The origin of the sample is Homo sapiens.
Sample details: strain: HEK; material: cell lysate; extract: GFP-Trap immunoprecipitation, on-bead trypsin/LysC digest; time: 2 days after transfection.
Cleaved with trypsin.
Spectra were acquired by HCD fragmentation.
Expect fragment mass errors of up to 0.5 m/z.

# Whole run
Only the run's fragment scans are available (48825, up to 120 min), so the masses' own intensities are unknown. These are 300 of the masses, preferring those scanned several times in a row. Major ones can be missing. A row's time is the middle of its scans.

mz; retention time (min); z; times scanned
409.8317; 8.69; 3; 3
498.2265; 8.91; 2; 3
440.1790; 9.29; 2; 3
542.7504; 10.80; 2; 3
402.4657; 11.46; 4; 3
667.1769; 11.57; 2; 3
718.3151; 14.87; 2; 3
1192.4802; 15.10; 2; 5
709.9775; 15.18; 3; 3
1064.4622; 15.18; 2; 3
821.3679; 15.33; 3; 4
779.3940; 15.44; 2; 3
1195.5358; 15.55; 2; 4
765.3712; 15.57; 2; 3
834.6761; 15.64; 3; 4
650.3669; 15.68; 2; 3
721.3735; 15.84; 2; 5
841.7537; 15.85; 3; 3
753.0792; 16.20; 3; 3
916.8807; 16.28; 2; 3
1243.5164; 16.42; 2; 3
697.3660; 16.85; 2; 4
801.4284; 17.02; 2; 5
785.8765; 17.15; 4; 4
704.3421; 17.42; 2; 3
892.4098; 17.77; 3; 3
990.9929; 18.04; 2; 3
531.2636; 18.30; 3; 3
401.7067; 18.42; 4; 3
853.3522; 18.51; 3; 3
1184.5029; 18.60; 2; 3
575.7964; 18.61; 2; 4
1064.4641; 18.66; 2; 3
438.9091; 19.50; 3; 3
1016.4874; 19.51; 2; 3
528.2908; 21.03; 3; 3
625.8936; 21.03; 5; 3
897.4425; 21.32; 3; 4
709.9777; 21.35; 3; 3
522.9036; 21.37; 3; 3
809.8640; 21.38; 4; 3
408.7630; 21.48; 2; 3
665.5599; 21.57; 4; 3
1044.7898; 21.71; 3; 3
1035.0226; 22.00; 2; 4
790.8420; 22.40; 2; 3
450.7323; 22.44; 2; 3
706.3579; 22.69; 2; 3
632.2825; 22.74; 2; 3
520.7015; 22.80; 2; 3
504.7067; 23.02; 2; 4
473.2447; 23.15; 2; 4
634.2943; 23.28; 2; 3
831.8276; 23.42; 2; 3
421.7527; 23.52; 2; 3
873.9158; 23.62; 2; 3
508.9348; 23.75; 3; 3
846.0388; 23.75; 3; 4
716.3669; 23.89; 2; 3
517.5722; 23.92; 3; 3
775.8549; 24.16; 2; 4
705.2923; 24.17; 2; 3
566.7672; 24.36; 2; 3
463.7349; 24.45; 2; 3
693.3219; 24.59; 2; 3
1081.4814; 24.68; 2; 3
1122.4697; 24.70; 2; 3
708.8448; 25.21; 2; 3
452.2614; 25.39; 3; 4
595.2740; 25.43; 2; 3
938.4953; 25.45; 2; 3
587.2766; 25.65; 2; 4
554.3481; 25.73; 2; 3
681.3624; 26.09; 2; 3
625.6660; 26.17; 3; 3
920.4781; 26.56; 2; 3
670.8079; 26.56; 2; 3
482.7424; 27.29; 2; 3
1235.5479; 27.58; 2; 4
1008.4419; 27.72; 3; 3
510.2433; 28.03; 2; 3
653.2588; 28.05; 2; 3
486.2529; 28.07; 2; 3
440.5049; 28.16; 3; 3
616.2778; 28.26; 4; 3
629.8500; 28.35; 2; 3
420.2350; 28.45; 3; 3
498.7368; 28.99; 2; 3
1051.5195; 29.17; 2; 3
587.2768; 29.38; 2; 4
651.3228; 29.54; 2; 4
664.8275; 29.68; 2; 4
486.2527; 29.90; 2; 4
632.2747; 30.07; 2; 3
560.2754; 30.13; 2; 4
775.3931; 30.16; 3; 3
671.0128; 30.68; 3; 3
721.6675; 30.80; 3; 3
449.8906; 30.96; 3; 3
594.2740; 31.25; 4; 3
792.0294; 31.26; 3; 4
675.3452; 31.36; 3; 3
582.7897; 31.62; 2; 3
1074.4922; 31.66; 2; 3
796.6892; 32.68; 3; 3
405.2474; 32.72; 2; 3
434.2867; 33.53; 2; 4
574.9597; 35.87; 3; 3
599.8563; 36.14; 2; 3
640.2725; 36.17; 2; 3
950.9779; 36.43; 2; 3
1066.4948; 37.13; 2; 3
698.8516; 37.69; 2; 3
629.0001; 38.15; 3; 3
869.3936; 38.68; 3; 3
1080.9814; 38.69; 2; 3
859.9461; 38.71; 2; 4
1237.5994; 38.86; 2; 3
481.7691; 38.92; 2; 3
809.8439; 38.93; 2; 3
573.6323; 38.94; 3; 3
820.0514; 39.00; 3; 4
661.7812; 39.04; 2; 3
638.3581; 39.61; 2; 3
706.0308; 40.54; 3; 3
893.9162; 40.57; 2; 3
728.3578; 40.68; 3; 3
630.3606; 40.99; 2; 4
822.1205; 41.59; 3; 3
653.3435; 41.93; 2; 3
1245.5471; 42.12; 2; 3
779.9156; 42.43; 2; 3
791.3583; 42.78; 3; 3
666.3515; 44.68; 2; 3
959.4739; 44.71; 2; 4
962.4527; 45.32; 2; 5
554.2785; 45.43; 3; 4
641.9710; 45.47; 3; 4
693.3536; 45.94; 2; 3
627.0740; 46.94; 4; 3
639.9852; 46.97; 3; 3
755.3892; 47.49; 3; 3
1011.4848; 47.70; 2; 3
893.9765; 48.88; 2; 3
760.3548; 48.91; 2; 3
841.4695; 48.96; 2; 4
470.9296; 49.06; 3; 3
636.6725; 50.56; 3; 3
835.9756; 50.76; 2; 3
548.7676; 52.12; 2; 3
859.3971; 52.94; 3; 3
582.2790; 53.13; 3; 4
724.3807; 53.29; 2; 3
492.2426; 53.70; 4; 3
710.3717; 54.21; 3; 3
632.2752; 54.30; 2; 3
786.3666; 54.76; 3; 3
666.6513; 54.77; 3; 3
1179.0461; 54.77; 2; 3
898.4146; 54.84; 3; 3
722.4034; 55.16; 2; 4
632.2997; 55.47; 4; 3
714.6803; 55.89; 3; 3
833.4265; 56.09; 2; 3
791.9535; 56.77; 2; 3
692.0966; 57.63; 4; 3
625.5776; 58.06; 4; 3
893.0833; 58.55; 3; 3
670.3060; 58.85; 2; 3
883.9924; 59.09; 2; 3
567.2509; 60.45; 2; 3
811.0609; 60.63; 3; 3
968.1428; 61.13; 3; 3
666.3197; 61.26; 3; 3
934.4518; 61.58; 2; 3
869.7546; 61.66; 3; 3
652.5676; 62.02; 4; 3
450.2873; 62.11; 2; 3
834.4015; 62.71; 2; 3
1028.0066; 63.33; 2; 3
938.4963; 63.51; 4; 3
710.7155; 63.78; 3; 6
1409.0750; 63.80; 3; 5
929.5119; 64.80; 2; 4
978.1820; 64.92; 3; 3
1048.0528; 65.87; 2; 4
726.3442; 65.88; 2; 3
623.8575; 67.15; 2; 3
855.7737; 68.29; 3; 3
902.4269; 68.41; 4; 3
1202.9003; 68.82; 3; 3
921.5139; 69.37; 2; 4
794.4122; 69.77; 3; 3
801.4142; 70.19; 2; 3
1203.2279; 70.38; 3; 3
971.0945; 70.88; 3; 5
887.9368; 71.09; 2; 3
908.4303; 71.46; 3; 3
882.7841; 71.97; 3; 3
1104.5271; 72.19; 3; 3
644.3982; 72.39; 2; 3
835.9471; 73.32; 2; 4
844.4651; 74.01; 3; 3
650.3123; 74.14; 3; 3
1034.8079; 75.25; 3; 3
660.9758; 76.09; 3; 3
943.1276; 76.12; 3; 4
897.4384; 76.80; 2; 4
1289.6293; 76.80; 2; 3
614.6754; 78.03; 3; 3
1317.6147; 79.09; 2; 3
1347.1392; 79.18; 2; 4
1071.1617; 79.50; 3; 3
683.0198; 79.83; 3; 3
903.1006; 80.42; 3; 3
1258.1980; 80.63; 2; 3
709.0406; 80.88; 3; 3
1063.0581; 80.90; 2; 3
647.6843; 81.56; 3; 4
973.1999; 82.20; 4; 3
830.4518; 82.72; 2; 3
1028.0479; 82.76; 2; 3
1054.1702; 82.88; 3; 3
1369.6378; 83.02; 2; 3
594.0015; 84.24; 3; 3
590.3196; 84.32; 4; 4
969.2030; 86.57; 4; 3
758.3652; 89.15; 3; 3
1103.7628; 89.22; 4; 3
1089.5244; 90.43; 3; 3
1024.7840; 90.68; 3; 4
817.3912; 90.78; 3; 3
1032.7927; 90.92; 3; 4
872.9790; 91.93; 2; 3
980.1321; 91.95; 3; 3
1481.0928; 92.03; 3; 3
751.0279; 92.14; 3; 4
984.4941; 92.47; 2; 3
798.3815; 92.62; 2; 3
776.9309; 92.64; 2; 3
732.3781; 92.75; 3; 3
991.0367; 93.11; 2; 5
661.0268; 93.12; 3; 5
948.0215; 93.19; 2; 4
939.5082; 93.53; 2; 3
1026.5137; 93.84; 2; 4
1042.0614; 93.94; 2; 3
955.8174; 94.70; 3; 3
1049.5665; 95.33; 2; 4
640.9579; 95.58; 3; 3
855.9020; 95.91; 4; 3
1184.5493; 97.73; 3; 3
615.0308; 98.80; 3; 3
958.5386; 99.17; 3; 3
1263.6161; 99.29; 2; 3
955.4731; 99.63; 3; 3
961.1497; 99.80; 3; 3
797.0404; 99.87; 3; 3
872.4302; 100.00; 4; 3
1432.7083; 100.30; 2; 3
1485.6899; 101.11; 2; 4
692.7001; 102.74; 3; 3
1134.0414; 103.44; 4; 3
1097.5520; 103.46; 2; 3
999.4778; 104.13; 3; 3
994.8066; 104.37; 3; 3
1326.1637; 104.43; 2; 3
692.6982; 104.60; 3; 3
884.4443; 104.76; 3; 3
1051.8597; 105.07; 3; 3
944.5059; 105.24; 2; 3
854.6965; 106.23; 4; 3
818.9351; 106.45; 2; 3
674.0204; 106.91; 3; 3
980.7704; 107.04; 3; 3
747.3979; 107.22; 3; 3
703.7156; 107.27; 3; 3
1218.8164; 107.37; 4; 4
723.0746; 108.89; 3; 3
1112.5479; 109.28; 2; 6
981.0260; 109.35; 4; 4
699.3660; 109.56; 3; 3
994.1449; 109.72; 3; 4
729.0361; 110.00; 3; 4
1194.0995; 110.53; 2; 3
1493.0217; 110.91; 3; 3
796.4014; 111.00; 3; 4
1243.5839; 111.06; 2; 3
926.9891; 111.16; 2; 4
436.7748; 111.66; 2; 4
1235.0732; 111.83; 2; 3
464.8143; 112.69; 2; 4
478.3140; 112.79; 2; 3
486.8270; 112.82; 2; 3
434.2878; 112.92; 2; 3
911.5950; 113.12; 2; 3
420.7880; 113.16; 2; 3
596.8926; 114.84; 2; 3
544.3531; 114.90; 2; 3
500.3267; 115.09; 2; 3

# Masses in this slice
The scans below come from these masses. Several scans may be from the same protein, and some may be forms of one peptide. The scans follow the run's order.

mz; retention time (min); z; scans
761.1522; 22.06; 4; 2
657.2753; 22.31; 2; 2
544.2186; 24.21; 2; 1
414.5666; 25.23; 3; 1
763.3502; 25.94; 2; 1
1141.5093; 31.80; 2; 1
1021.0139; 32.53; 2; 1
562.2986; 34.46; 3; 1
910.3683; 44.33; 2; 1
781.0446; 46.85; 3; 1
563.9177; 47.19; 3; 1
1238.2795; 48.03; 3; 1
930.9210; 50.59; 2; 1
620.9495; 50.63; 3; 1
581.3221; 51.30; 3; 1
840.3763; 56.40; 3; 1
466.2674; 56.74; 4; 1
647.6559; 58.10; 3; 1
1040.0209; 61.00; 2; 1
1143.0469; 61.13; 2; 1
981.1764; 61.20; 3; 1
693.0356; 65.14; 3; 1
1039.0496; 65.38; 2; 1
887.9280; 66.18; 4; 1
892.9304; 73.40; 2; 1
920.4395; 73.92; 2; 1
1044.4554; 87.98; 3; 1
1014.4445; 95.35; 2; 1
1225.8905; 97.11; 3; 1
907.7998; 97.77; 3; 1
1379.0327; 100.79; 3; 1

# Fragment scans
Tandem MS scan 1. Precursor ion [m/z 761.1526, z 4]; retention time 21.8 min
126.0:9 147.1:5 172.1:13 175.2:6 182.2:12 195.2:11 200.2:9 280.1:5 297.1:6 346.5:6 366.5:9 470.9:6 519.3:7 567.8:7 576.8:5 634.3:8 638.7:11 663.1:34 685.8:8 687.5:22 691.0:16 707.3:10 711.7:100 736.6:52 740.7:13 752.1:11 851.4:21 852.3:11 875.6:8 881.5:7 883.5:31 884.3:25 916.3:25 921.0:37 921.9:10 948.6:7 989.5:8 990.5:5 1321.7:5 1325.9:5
Peak assignments:
175.2	y1
634.3	y6
366.5	y7++
875.6	y9
989.5	y10
883.5	y27+++
916.3	y28+++
200.2	b2
297.1	b3
752.1	b23+++
519.3	y5-H2O
182.2	b2-H2O
280.1	b3-NH3
172.1	a2 or y3++
707.3	b15-H2O++ or b15-NH3++
851.4	y26+++ or b9-H2O
990.5	y10 isotope
Best match: QAPPPPPPSRGGPPPPPPPPHNSGPPPPPAR, probability 0.90

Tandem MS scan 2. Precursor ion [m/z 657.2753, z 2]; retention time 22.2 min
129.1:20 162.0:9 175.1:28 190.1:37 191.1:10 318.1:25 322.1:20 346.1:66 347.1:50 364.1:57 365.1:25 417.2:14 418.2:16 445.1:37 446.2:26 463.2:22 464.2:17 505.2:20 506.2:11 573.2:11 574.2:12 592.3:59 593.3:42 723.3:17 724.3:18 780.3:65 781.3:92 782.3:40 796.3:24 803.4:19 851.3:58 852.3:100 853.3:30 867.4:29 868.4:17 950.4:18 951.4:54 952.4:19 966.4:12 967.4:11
Peak assignments: none
Best match: no reliable match

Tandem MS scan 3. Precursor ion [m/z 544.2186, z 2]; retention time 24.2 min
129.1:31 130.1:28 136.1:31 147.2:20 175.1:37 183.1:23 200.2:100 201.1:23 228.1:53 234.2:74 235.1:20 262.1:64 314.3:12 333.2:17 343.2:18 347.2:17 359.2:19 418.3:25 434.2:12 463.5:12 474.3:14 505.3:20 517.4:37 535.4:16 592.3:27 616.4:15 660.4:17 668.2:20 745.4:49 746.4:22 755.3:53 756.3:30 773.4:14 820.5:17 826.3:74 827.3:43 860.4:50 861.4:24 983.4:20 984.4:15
Peak assignments:
175.1	y1
434.2	y4
668.2	y6
755.3	y7
826.3	y8
333.2	b3
359.2	y3-H2O
505.3	b5-H2O
234.2	a2
262.1	y2 or b2
535.4	parent-H2O++
756.3	y7 isotope
827.3	y8 isotope
Best match: NFASCMGDSR, probability 0.90

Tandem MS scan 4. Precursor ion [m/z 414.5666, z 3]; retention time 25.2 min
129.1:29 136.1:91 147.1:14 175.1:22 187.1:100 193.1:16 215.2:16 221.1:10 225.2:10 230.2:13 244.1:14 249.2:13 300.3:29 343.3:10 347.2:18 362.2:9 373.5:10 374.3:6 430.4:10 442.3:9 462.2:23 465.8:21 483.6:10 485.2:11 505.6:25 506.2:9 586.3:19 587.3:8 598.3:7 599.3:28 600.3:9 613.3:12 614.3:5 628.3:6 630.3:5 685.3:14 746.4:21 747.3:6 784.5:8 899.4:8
Peak assignments:
175.1	y1
187.1	y3++
599.3	y5
300.3	y5++
244.1	b4++ or y4++
483.6	b8++ or y8-H2O++
600.3	y5 isotope
Best match: EEVERLLPTR, probability 0.95

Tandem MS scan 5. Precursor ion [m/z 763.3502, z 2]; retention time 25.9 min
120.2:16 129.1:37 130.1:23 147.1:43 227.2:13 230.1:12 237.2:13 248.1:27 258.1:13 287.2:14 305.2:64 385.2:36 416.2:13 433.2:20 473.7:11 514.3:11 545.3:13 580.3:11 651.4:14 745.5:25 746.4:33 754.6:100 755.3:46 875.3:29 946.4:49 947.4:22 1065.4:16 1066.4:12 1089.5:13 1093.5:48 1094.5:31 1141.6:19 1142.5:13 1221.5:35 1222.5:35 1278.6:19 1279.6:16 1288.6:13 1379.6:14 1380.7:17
Peak assignments:
147.1	y1
248.1	y2
305.2	y3
433.2	y4
580.3	y5
651.4	y6
1141.6	y10
385.2	b3
514.3	b4
746.4	b6
875.3	b7
946.4	b8
473.7	b8++
1093.5	b9
1221.5	b10
1278.6	b11
1379.6	b12
230.1	y2-H2O
287.2	y3-H2O
416.2	y4-NH3
129.1	a1
1065.4	a9
754.6	parent-H2O++
755.3	parent-NH3++
120.2	Imm-F
947.4	b8 isotope
1094.5	b9 isotope
1142.5	y10 isotope
1279.6	b11 isotope
Best match: RLDECEEAFQGTK, probability 0.90

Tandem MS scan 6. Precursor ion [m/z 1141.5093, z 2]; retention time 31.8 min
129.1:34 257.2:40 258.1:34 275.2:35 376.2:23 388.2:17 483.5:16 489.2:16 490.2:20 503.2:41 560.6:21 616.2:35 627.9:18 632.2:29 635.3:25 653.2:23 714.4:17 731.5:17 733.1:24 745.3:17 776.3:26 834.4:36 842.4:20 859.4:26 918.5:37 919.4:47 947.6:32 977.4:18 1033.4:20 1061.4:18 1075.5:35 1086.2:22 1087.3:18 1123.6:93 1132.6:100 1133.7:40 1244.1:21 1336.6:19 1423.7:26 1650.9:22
Peak assignments:
275.2	y2
388.2	y3
503.2	y4
632.2	y5
731.5	y6
834.4	y7
947.6	y8
1061.4	y9
1336.6	y12
1423.7	y13
616.2	b5
745.3	b6
859.4	b7
1033.4	b9
776.3	b14++
1650.9	b15
129.1	y1-H2O
257.2	y2-H2O
714.4	y6-NH3
483.5	b4-H2O
842.4	b7-NH3
1132.6	parent-H2O++
Best match: KENEDENSSSTNLCVEDLQK, probability 0.90

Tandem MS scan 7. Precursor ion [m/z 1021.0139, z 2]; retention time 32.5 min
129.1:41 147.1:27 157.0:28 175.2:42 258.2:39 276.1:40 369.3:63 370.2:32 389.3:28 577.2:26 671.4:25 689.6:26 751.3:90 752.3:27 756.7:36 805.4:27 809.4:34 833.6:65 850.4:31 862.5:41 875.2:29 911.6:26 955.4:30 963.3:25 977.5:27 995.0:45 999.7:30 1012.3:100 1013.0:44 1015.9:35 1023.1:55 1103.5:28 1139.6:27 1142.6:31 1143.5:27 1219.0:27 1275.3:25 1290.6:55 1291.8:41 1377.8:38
Peak assignments:
147.1	y1
276.1	y2
389.3	y3
577.2	y5
751.3	y7
850.4	y8
963.3	y9
833.6	b7
977.5	b9
1290.6	b12
1377.8	b13
689.6	b13++
129.1	y1-H2O
1103.5	y11-H2O
805.4	a7
1012.3	parent-H2O++
752.3	y7 isotope
Best match: YNRDANVSGTLVSSSTLEK, probability 0.99

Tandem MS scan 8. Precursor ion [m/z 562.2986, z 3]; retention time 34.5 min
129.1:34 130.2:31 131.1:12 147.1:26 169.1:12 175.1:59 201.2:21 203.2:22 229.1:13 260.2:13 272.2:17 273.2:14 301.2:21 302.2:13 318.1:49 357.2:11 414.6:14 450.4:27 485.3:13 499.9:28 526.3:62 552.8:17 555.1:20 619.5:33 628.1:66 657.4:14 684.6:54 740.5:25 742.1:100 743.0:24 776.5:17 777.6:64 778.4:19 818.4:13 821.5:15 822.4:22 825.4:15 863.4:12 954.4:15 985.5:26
Peak assignments:
175.1	y1
414.6	y7++
450.4	y8++
499.9	y9++
628.1	y11++
684.6	y12++
742.1	y13++
777.6	y14++
203.2	b2
318.1	b3
954.4	b9
Best match: MADLQQVAPEATVRR, probability 0.99

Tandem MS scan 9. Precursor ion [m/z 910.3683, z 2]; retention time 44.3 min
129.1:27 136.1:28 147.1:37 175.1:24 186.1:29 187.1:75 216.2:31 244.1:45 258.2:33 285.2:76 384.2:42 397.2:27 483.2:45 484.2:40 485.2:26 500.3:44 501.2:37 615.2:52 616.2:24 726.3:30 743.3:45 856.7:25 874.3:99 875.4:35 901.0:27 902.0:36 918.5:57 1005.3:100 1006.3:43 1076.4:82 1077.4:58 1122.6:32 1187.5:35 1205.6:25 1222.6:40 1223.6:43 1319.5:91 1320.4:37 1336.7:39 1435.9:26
Peak assignments:
147.1	y1
397.2	y3
500.3	y4
615.2	y5
743.3	y6
874.3	y7
1005.3	y8
1076.4	y9
1319.5	y11
258.2	b3
616.2	b6
1205.6	b11
129.1	y1-H2O
483.2	b5-H2O
726.3	b7-H2O
1187.5	b11-H2O or y10-NH3
136.1	Imm-Y
875.4	y7 isotope
1006.3	y8 isotope
Best match: SGLNEDQAMMQDCYSK, probability 0.90

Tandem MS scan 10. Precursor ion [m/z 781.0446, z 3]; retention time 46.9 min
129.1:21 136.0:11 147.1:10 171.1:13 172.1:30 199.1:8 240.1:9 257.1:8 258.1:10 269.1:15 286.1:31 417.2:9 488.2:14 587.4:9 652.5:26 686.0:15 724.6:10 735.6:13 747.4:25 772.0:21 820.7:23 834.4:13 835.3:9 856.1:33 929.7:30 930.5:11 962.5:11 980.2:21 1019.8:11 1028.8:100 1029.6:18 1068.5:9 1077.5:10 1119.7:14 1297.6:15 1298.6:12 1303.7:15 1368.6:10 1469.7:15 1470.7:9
Peak assignments:
147.1	y1
747.4	y8
834.4	y9
962.5	y10
1077.5	y11
1297.6	y13
1368.6	y14
1469.7	y15
735.6	y15++
820.7	y17++
856.1	y18++
929.7	y19++
1028.8	y21++
686.0	y21+++
172.1	b2
286.1	b3
129.1	y1-H2O
269.1	b3-NH3
258.1	a3
980.2	y20++ or b21-H2O++
136.0	Imm-Y
835.3	y9 isotope
1298.6	y13 isotope
1470.7	y15 isotope
Best match: NGNPTFAAVTAGYDKSPGGNGFAK, probability 0.99

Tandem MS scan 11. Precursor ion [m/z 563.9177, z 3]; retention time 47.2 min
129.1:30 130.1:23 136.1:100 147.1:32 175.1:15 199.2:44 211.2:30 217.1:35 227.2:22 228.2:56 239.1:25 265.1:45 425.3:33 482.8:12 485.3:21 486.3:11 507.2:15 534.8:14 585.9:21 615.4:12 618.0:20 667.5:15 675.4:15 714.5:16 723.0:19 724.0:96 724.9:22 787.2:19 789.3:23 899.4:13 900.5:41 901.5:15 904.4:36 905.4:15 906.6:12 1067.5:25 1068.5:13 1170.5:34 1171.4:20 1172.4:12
Peak assignments:
147.1	y1
425.3	y3
675.4	y5
789.3	y6
904.4	y7
1067.5	y8
1170.5	y9
585.9	y9++
667.5	y10++
228.2	b2
129.1	y1-H2O
723.0	y11-H2O++
211.2	b2-NH3
136.1	Imm-Y
905.4	y7 isotope
1068.5	y8 isotope
1171.4	y9 isotope
Best match: VQEYCYDNIHFMK, probability 0.90

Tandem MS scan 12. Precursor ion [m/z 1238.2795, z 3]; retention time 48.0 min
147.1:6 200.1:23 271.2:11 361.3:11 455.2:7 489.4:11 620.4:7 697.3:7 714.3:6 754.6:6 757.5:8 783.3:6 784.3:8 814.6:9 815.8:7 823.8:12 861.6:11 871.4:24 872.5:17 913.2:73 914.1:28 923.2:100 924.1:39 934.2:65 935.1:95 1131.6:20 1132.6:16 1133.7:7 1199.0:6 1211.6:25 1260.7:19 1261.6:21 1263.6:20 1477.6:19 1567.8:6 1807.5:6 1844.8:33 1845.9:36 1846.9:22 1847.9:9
Peak assignments: none
Best match: no peptide assigned

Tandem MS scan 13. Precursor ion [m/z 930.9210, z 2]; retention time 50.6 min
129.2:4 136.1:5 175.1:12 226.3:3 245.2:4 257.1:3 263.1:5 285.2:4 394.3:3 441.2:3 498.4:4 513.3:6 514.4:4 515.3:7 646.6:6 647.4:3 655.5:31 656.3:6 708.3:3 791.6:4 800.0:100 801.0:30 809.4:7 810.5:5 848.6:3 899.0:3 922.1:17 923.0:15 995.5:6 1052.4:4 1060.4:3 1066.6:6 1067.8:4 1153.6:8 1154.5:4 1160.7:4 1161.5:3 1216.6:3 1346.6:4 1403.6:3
Peak assignments:
175.1	y1
515.3	y5
809.4	y7
995.5	y8
1066.6	y9
1153.6	y10
655.5	y11++
800.0	y14++
263.1	b2
708.3	b6
1052.4	b9
1346.6	b11
1403.6	b12
441.2	y4-NH3
922.1	parent-H2O++
136.1	Imm-Y
1067.8	y9 isotope
1154.5	y10 isotope
Best match: FDSSDRSAWYMGPVSR, probability 0.99

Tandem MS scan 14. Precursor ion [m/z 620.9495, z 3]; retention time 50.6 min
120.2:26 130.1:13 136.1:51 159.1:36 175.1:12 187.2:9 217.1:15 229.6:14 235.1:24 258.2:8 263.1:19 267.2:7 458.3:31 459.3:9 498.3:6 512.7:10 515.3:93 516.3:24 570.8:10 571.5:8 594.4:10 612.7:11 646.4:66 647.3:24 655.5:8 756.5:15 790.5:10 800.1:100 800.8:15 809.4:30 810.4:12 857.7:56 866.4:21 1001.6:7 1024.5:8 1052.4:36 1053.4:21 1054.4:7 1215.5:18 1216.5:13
The same neutral mass as scan 13, at another charge and at about the same time. The peaks in common include scan 13's b2, b9, y1, y5, y7, y11++ and y14++.
Peak assignments:
175.1	y1
458.3	y4
229.6	y4++
515.3	y5
258.2	y5++
646.4	y6
809.4	y7
655.5	y11++
756.5	y13++
800.1	y14++
857.7	y15++
263.1	b2
866.4	b8
1052.4	b9
1215.5	b10
800.8	b14++
235.1	a2
1024.5	a9
120.2	Imm-F
136.1	Imm-Y
159.1	Imm-W
459.3	y4 isotope
516.3	y5 isotope
647.3	y6 isotope
810.4	y7 isotope
1053.4	b9 isotope
1216.5	b10 isotope
Best match: FDSSDRSAWYMGPVSR, probability 0.99

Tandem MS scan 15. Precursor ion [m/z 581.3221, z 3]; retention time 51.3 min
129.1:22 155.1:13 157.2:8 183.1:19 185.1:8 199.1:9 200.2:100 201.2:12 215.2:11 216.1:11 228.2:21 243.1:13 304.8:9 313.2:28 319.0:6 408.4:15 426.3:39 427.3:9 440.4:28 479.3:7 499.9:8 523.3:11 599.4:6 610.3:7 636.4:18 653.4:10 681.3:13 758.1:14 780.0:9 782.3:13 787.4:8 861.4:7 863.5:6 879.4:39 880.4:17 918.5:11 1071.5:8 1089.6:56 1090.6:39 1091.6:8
Peak assignments:
479.3	y5
610.3	y6
681.3	y7
782.3	y8
879.4	y9
440.4	y9++
1089.6	y11
758.1	y15++
228.2	b2
653.4	b6
863.5	b8
129.1	y1-H2O
216.1	y2-H2O
861.4	y9-H2O
1071.5	y11-H2O
523.3	b5-NH3
636.4	b6-NH3
200.2	a2
880.4	y9 isotope
1090.6	y11 isotope
Best match: NLPSKIPLPTAMTSGSK, probability 0.90

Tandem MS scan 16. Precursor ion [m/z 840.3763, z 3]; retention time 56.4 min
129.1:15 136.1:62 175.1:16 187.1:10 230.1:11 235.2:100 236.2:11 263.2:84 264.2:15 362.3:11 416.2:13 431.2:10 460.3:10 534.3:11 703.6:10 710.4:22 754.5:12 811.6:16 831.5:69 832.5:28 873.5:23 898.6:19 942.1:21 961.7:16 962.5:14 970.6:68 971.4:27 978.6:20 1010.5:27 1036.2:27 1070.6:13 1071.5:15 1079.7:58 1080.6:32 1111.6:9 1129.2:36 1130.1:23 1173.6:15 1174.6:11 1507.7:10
Peak assignments:
175.1	y1
187.1	y3++
460.3	y4
710.4	y6
873.5	y7
1010.5	y8
1173.6	y9
1507.7	y13
754.5	y13++
811.6	y14++
898.6	y16++
942.1	y17++
970.6	y18++
1036.2	y19++
1079.7	y20++
1129.2	y21++
263.2	b2
362.3	b3
1070.6	y20-H2O++
431.2	b4-H2O
235.2	a2
136.1	Imm-Y
1174.6	y9 isotope
Best match: YVVSMGSCANGGGYYHYSYSVVR, probability 0.90

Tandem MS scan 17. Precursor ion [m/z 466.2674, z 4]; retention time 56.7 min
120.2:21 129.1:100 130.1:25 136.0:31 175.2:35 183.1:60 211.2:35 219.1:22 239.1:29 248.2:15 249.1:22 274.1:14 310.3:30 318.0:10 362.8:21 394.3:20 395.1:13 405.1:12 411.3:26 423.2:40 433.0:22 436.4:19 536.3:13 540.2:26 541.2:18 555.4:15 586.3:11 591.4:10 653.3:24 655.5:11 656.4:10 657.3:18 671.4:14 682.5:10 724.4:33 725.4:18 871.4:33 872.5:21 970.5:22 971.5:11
Peak assignments:
175.2	y1
274.1	y2
411.3	y3
540.2	y4
653.3	y5
724.4	y6
362.8	y6++
871.4	y7
436.4	y7++
970.5	y8
239.1	b2
310.3	b3
423.2	b4
682.5	b6
405.1	b4-H2O
211.2	a2
394.3	y10+++ or y3-NH3
725.4	y6 isotope
872.5	y7 isotope
971.5	y8 isotope
Best match: HTALMKPIVFALEHVR, probability 0.99

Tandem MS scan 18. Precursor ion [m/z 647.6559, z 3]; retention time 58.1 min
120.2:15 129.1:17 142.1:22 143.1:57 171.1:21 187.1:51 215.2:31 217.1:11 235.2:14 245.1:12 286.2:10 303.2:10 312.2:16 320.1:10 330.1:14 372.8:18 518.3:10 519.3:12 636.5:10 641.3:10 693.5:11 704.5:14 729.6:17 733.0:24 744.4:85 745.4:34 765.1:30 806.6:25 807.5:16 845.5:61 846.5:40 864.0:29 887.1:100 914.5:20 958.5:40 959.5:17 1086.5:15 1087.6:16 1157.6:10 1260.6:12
Peak assignments:
303.2	y2
518.3	y4
744.4	y6
372.8	y6++
845.5	y7
958.5	y8
320.1	y8+++
1086.5	y9
1157.6	y10
1260.6	y11
704.5	y12++
733.0	y13++
806.6	y14++
864.0	y15++
914.5	y16++
215.2	b2
330.1	b3
286.2	y2-NH3
312.2	b3-H2O
187.1	a2
120.2	Imm-F
745.4	y6 isotope
846.5	y7 isotope
959.5	y8 isotope
Best match: LTDFGFCAQITPEQSKR, probability 0.90

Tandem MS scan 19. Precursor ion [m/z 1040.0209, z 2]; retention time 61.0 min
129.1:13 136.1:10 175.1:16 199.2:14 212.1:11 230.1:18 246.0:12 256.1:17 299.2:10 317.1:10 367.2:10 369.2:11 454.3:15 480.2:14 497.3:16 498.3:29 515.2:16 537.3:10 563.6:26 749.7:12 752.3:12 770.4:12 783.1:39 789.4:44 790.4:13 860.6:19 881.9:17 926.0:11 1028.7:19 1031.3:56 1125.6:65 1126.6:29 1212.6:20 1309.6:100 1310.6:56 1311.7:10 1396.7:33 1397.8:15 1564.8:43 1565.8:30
Peak assignments:
175.1	y1
789.4	y7
860.6	y8
1028.7	y10
1125.6	y11
563.6	y11++
1212.6	y12
1309.6	y13
1396.7	y14
1564.8	y16
783.1	y16++
881.9	y18++
230.1	b2
317.1	b3
515.2	b5
770.4	b8
212.1	b2-H2O
299.2	b3-H2O
497.3	b5-H2O
498.3	b5-NH3
752.3	b8-H2O
1031.3	parent-H2O++
790.4	y7 isotope
1126.6	y11 isotope
1310.6	y13 isotope
1397.8	y14 isotope
1565.8	y16 isotope
Best match: QTSPTPASPSPPAAPCPFVAR, probability 0.90

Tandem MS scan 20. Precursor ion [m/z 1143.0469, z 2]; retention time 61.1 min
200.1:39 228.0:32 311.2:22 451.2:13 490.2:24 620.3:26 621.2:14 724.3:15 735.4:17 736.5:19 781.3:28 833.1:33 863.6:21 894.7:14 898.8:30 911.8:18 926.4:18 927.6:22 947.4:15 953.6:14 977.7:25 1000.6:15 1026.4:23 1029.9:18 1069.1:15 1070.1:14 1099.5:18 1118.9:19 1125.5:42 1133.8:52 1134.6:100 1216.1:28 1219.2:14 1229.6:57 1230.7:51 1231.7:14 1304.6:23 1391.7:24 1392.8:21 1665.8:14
Peak assignments:
620.3	y5
735.4	y6
863.6	y7
1304.6	y11
1391.7	y12
833.1	y15++
898.8	y16++
228.0	b2
490.2	b4
621.2	b5
724.3	b6
781.3	b7
1665.8	b15
1026.4	b18++
200.1	a2
1133.8	parent-H2O++
1392.8	y12 isotope
Best match: NLFDMCGISEAQLKDRETSK, probability 0.90

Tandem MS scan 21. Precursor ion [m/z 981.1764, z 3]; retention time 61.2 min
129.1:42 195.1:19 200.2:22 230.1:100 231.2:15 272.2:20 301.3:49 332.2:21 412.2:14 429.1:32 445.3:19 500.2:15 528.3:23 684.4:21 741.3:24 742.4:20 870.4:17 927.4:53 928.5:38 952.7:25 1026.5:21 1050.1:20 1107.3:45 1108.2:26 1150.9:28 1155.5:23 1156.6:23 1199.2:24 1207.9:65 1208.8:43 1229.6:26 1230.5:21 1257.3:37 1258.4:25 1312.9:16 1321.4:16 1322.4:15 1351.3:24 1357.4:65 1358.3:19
Peak assignments:
332.2	y3
445.3	y4
684.4	y7
741.3	y8
870.4	y9
927.4	y10
1026.5	y11
1155.5	y12
952.7	y18++
1107.3	y21++
1150.9	y22++
1207.9	y23++
1257.3	y24++
1321.4	y25++
230.1	b2
301.3	b3
429.1	b4
528.3	b5
129.1	y1-H2O
412.2	b4-NH3
500.2	a5
928.5	y10 isotope
Best match: TQAQVNSPIVTENKYIEVGEGPAALQGK, probability 0.99

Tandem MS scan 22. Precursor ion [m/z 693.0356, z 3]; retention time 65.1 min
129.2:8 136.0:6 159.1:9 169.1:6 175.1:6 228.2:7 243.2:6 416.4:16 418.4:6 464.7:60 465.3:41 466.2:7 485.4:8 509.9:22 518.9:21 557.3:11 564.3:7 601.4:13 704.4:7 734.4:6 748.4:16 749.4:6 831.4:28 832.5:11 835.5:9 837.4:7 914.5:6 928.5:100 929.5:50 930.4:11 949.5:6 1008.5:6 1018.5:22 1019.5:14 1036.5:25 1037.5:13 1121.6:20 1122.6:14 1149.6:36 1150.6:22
Peak assignments:
465.3	y5
564.3	y6
734.4	y8
831.4	y9
416.4	y9++
928.5	y10
464.7	y10++
228.2	b2
601.4	b5
748.4	b6
418.4	b7++
949.5	b8
1036.5	b9
518.9	b9++
1149.6	b10
129.2	y1-H2O
1018.5	b9-H2O
509.9	b9-H2O++
1008.5	a9
1121.6	a10
835.5	b7 or b16++
136.0	Imm-Y
466.2	y5 isotope
749.4	b6 isotope
832.5	y9 isotope
929.5	y10 isotope
1037.5	b9 isotope
1150.6	b10 isotope
Best match: ARPYLFSNSLPPAVVGCASK, probability 0.90

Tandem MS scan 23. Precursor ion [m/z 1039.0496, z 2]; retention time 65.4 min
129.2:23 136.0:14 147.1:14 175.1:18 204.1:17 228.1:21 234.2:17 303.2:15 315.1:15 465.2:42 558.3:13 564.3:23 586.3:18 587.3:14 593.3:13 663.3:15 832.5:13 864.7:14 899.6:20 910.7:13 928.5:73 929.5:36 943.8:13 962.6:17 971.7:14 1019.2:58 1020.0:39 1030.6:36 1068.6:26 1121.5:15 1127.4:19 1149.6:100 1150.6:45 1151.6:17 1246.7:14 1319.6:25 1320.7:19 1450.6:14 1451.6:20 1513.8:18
The same neutral mass as scan 22, in a different charge state and at about the same time. Shared peaks include that scan's b2, b10, y5, y6 and y10.
Peak assignments:
147.1	y1
234.2	y2
465.2	y5
564.3	y6
663.3	y7
928.5	y10
228.1	b2
1149.6	b10
1246.7	b11
1513.8	b14
129.2	y1-H2O
136.0	Imm-Y
929.5	y10 isotope
1150.6	b10 isotope
Best match: ARPYLFSNSLPPAVVGCASK, probability 0.90

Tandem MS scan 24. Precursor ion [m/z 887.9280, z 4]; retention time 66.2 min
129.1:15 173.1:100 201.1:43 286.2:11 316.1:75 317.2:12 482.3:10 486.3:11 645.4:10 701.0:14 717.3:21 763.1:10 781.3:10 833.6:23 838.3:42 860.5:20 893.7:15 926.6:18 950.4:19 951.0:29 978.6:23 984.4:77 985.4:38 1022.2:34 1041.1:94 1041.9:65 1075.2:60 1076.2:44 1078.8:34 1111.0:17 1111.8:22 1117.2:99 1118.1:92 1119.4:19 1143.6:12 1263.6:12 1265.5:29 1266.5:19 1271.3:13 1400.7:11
Peak assignments:
482.3	y4
645.4	y5
860.5	y7
1265.5	y10
833.6	y14++
926.6	y16++
1075.2	y19++
717.3	y19+++
1143.6	y20++
1271.3	y23++
893.7	y24+++
984.4	y27+++
1041.1	y29+++
1117.2	y31+++
201.1	b2
316.1	b3
486.3	b5
1263.6	b13
1400.7	b14
701.0	b14++
173.1	a2
1078.8	b22++ or y30+++
1266.5	y10 isotope
Best match: TVDLGLTGNHGVVHPSLADSANKFEENTYCFGR, probability 0.90

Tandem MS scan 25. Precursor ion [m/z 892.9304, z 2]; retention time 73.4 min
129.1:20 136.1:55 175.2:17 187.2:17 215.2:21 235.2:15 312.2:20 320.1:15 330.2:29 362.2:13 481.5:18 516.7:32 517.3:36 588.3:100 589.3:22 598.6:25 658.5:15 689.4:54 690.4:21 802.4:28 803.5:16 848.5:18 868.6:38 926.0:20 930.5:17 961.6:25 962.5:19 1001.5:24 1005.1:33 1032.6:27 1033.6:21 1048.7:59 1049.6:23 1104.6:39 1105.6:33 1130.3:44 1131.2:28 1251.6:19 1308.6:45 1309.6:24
Relative to scan 18, this peptide measures about 156.10 Da lighter. The peaks in common include that scan's b2 and b3. Shifted by that mass: scan 18's y4 to 362.2 (y3 here), y6 to 588.3 (y5 here), y7 to 689.4 (y6 here), y8 to 802.4 (y7 here), y9 to 930.5 (y8 here).
Peak assignments:
362.2	y3
588.3	y5
689.4	y6
802.4	y7
930.5	y8
1001.5	y9
1104.6	y10
1251.6	y11
1308.6	y12
215.2	b2
330.2	b3
129.1	y1-H2O
312.2	b3-H2O
187.2	a2
589.3	y5 isotope
690.4	y6 isotope
803.5	y7 isotope
1105.6	y10 isotope
1309.6	y12 isotope
Best match: LTDFGFCAQITPEQSK, probability 0.90

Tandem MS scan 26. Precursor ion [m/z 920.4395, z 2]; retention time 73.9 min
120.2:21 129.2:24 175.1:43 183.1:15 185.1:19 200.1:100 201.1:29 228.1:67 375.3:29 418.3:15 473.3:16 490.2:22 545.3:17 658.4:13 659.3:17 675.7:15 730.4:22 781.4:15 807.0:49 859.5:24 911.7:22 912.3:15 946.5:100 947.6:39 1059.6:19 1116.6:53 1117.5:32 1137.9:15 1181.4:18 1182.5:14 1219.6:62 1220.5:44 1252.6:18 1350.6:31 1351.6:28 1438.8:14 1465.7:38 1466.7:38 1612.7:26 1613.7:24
Relative to scan 20, the neutral mass is about 445.21 Da lighter. Shared peaks include scan 20's b2, b4 and b7. Shifted by that mass: that scan's y5 to 175.1 (y1 here), y7 to 418.3 (y3 here), y11 to 859.5 (y7 here), y12 to 946.5 (y8 here).
Peak assignments:
175.1	y1
418.3	y3
659.3	y5
730.4	y6
859.5	y7
946.5	y8
1059.6	y9
1116.6	y10
1219.6	y11
1350.6	y12
1465.7	y13
1612.7	y14
807.0	y14++
228.1	b2
375.3	b3
490.2	b4
781.4	b7
1181.4	b11
473.3	b4-NH3
200.1	a2
911.7	parent-H2O++
120.2	Imm-F
947.6	y8 isotope
1117.5	y10 isotope
1182.5	b11 isotope
1220.5	y11 isotope
1351.6	y12 isotope
1466.7	y13 isotope
1613.7	y14 isotope
Best match: NLFDMCGISEAQLKDR, probability 0.90

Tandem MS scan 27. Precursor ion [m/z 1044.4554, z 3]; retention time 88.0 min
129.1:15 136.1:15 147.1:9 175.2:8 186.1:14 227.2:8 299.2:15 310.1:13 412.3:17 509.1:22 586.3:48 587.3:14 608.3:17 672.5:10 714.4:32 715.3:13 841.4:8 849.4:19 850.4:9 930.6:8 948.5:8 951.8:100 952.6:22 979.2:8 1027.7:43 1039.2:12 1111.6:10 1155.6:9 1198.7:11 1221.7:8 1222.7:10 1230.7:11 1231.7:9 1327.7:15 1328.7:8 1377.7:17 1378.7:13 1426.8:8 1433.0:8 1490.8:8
Peak assignments:
147.1	y1
310.1	y2
841.4	y7
1155.6	y9
1221.7	y20++
129.1	y1-H2O
136.1	Imm-Y
Best match: (ac)-MEDSGKTFSSEEEEANYWKDLAMTYK, probability 0.60

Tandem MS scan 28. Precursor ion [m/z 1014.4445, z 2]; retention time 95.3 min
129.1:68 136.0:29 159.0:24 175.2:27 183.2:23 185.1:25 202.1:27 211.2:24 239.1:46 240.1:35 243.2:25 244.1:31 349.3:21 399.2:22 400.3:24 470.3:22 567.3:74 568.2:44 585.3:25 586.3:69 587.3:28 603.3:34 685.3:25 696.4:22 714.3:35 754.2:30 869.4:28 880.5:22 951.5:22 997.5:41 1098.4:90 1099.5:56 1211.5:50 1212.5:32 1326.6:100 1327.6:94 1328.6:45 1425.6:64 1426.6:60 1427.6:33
Peak assignments:
175.2	y1
349.3	y3
754.2	y6
869.4	y7
997.5	y8
1098.4	y9
1211.5	y10
1326.6	y11
1425.6	y12
202.1	b2
603.3	b5
185.1	b2-NH3
399.2	b4-H2O
400.3	b4-NH3
585.3	b5-H2O
586.3	b5-NH3
685.3	b6-NH3
159.0	Imm-W
587.3	b5-NH3 isotope
1099.5	y9 isotope
1212.5	y10 isotope
1327.6	y11 isotope
1426.6	y12 isotope
Best match: SNTNWVDITQDFEEACR, probability 0.90

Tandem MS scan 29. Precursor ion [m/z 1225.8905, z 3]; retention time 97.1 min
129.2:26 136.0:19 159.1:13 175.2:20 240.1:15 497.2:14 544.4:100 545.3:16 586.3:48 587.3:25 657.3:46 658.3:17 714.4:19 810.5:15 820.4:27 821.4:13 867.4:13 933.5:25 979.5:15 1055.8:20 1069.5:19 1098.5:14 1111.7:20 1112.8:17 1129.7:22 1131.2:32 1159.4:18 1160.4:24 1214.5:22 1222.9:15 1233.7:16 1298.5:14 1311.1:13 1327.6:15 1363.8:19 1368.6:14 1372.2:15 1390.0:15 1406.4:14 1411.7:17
Peak assignments:
175.2	y1
544.4	y5
657.3	y6
820.4	y7
933.5	y8
979.5	y16++
1214.5	b12
810.5	b15++
1372.2	b24++
136.0	Imm-Y
159.1	Imm-W
545.3	y5 isotope
658.3	y6 isotope
821.4	y7 isotope
Best match: QGMSHGELSSEAYNQVWEECYSQVLYLPGQSR, probability 0.90

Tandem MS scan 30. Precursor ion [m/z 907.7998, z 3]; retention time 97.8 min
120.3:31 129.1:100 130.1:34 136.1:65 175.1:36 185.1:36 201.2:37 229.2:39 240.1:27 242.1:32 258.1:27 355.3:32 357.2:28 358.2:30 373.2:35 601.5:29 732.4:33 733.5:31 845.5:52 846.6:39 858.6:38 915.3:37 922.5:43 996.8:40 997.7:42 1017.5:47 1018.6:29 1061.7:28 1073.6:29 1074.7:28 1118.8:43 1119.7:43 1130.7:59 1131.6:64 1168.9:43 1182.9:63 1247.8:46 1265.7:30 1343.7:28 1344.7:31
Peak assignments:
1017.5	y9
1130.7	y10
858.6	y15++
915.3	y16++
996.8	y17++
1118.8	y19++
229.2	b2
373.2	b4
601.5	b6
732.4	b13++
129.1	y1-H2O
201.2	a2
258.1	a3
136.1	Imm-Y
1018.6	y9 isotope
Best match: LDGSLDEYLSLQEQLTDVEKLQGK, probability 0.90

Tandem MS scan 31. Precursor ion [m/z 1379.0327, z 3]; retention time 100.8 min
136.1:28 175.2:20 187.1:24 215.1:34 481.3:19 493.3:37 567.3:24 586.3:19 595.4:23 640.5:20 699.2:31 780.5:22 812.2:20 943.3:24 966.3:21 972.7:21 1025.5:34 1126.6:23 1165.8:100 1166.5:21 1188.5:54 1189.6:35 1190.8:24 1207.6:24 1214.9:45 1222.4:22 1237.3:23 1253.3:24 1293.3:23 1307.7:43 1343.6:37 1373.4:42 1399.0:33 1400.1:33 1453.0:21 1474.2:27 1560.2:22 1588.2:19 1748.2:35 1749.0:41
Peak assignments:
175.2	y1
1188.5	y9
1399.0	y23++
1748.2	y30++
1214.9	y31+++
1253.3	y32+++
1307.7	y33+++
215.1	b2
493.3	b4
640.5	b5
1126.6	b20++
1474.2	b26++
1207.6	b11-NH3
187.1	a2
1373.4	parent-H2O+++
136.1	Imm-Y
1189.6	y9 isotope
Best match: TLYDFPGN(deam)DAEDLPFKKGEILVIIEKPEEQWWSAR, probability 0.45; else TLYDFPGNDAEDLPFKKGEILVIIEKPEEQWWSAR picked at isotope +1, probability 0.15; else TLYDFPGNDAEDLPFKKGEILVIIEKPEEQ(deam)WWSAR, probability 0.10

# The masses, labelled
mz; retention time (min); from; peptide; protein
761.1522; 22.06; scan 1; QAPPPPPPSRGGPPPPPPPPHNSGPPPPPAR; WASL
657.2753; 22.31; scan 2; unknown; -
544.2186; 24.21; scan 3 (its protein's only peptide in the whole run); NFASCMGDSR; IVNS1ABP (rests on one peptide)
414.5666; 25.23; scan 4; EEVERLLPTR; CASP10
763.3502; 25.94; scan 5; RLDECEEAFQGTK; PSME3
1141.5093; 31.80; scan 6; KENEDENSSSTNLCVEDLQK; HELLS
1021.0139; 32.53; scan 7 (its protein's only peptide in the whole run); YNRDANVSGTLVSSSTLEK; PAWR (rests on one peptide)
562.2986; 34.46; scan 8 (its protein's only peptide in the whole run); MADLQQVAPEATVRR; DIPK1B (rests on one peptide)
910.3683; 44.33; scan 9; SGLNEDQAMMQDCYSK; SMG1
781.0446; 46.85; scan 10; NGNPTFAAVTAGYDKSPGGNGFAK; TMEM131
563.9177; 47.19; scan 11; VQEYCYDNIHFMK; BZW2
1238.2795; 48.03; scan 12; unknown; -
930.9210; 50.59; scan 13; FDSSDRSAWYMGPVSR; CRKL
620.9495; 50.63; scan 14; FDSSDRSAWYMGPVSR; CRKL
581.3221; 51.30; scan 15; NLPSKIPLPTAMTSGSK; TMEM131
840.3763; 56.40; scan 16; YVVSMGSCANGGGYYHYSYSVVR; NDUFS7
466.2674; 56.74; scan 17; HTALMKPIVFALEHVR; SMG1
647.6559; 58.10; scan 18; LTDFGFCAQITPEQSKR; PAK1 (or a close relative)
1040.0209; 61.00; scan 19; QTSPTPASPSPPAAPCPFVAR; TMEM131
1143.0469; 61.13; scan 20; NLFDMCGISEAQLKDRETSK; WASL
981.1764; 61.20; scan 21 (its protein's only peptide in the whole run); TQAQVNSPIVTENKYIEVGEGPAALQGK; ARHGAP32 (rests on one peptide)
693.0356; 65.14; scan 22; ARPYLFSNSLPPAVVGCASK; GCAT
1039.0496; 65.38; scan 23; ARPYLFSNSLPPAVVGCASK; GCAT
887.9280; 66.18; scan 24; TVDLGLTGNHGVVHPSLADSANKFEENTYCFGR; ACAD9
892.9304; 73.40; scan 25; LTDFGFCAQITPEQSK; PAK1 (or a close relative)
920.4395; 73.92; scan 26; NLFDMCGISEAQLKDR; WASL
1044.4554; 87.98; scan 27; (ac)-MEDSGKTFSSEEEEANYWKDLAMTYK (uncertain); NDE1, if the peptide is right
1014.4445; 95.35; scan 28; SNTNWVDITQDFEEACR; NAA35
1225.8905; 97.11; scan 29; QGMSHGELSSEAYNQVWEECYSQVLYLPGQSR; CDC5L
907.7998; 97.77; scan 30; LDGSLDEYLSLQEQLTDVEKLQGK; SMG1
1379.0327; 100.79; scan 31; TLYDFPGN(deam)DAEDLPFKKGEILVIIEKPEEQWWSAR (only a guess); CRKL, if the peptide is right

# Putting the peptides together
- Scans 1, 20 and 26: 3 peptides of Actin nucleation-promoting factor WASL (WASL, O00401). These scans cover residues 234-253 and 275-305 of its 505 residues.
- Scans 9, 17 and 30: 3 peptides of Serine/threonine-protein kinase SMG1 (SMG1, Q96Q15). These scans cover residues 1917-1932, 2010-2025 and 2488-2511 of its 3661 residues.
- Scans 10, 15 and 19: 3 peptides of Transmembrane protein 131 (TMEM131, Q92545). These scans cover residues 1500-1516, 1597-1617 and 1654-1677 of its 1883 residues.
- Scans 18 and 25: 2 peptides of Serine/threonine-protein kinase PAK 1 (PAK1, Q13153). These scans cover residues 405-421 of its 545 residues. Each could also come from a close relative.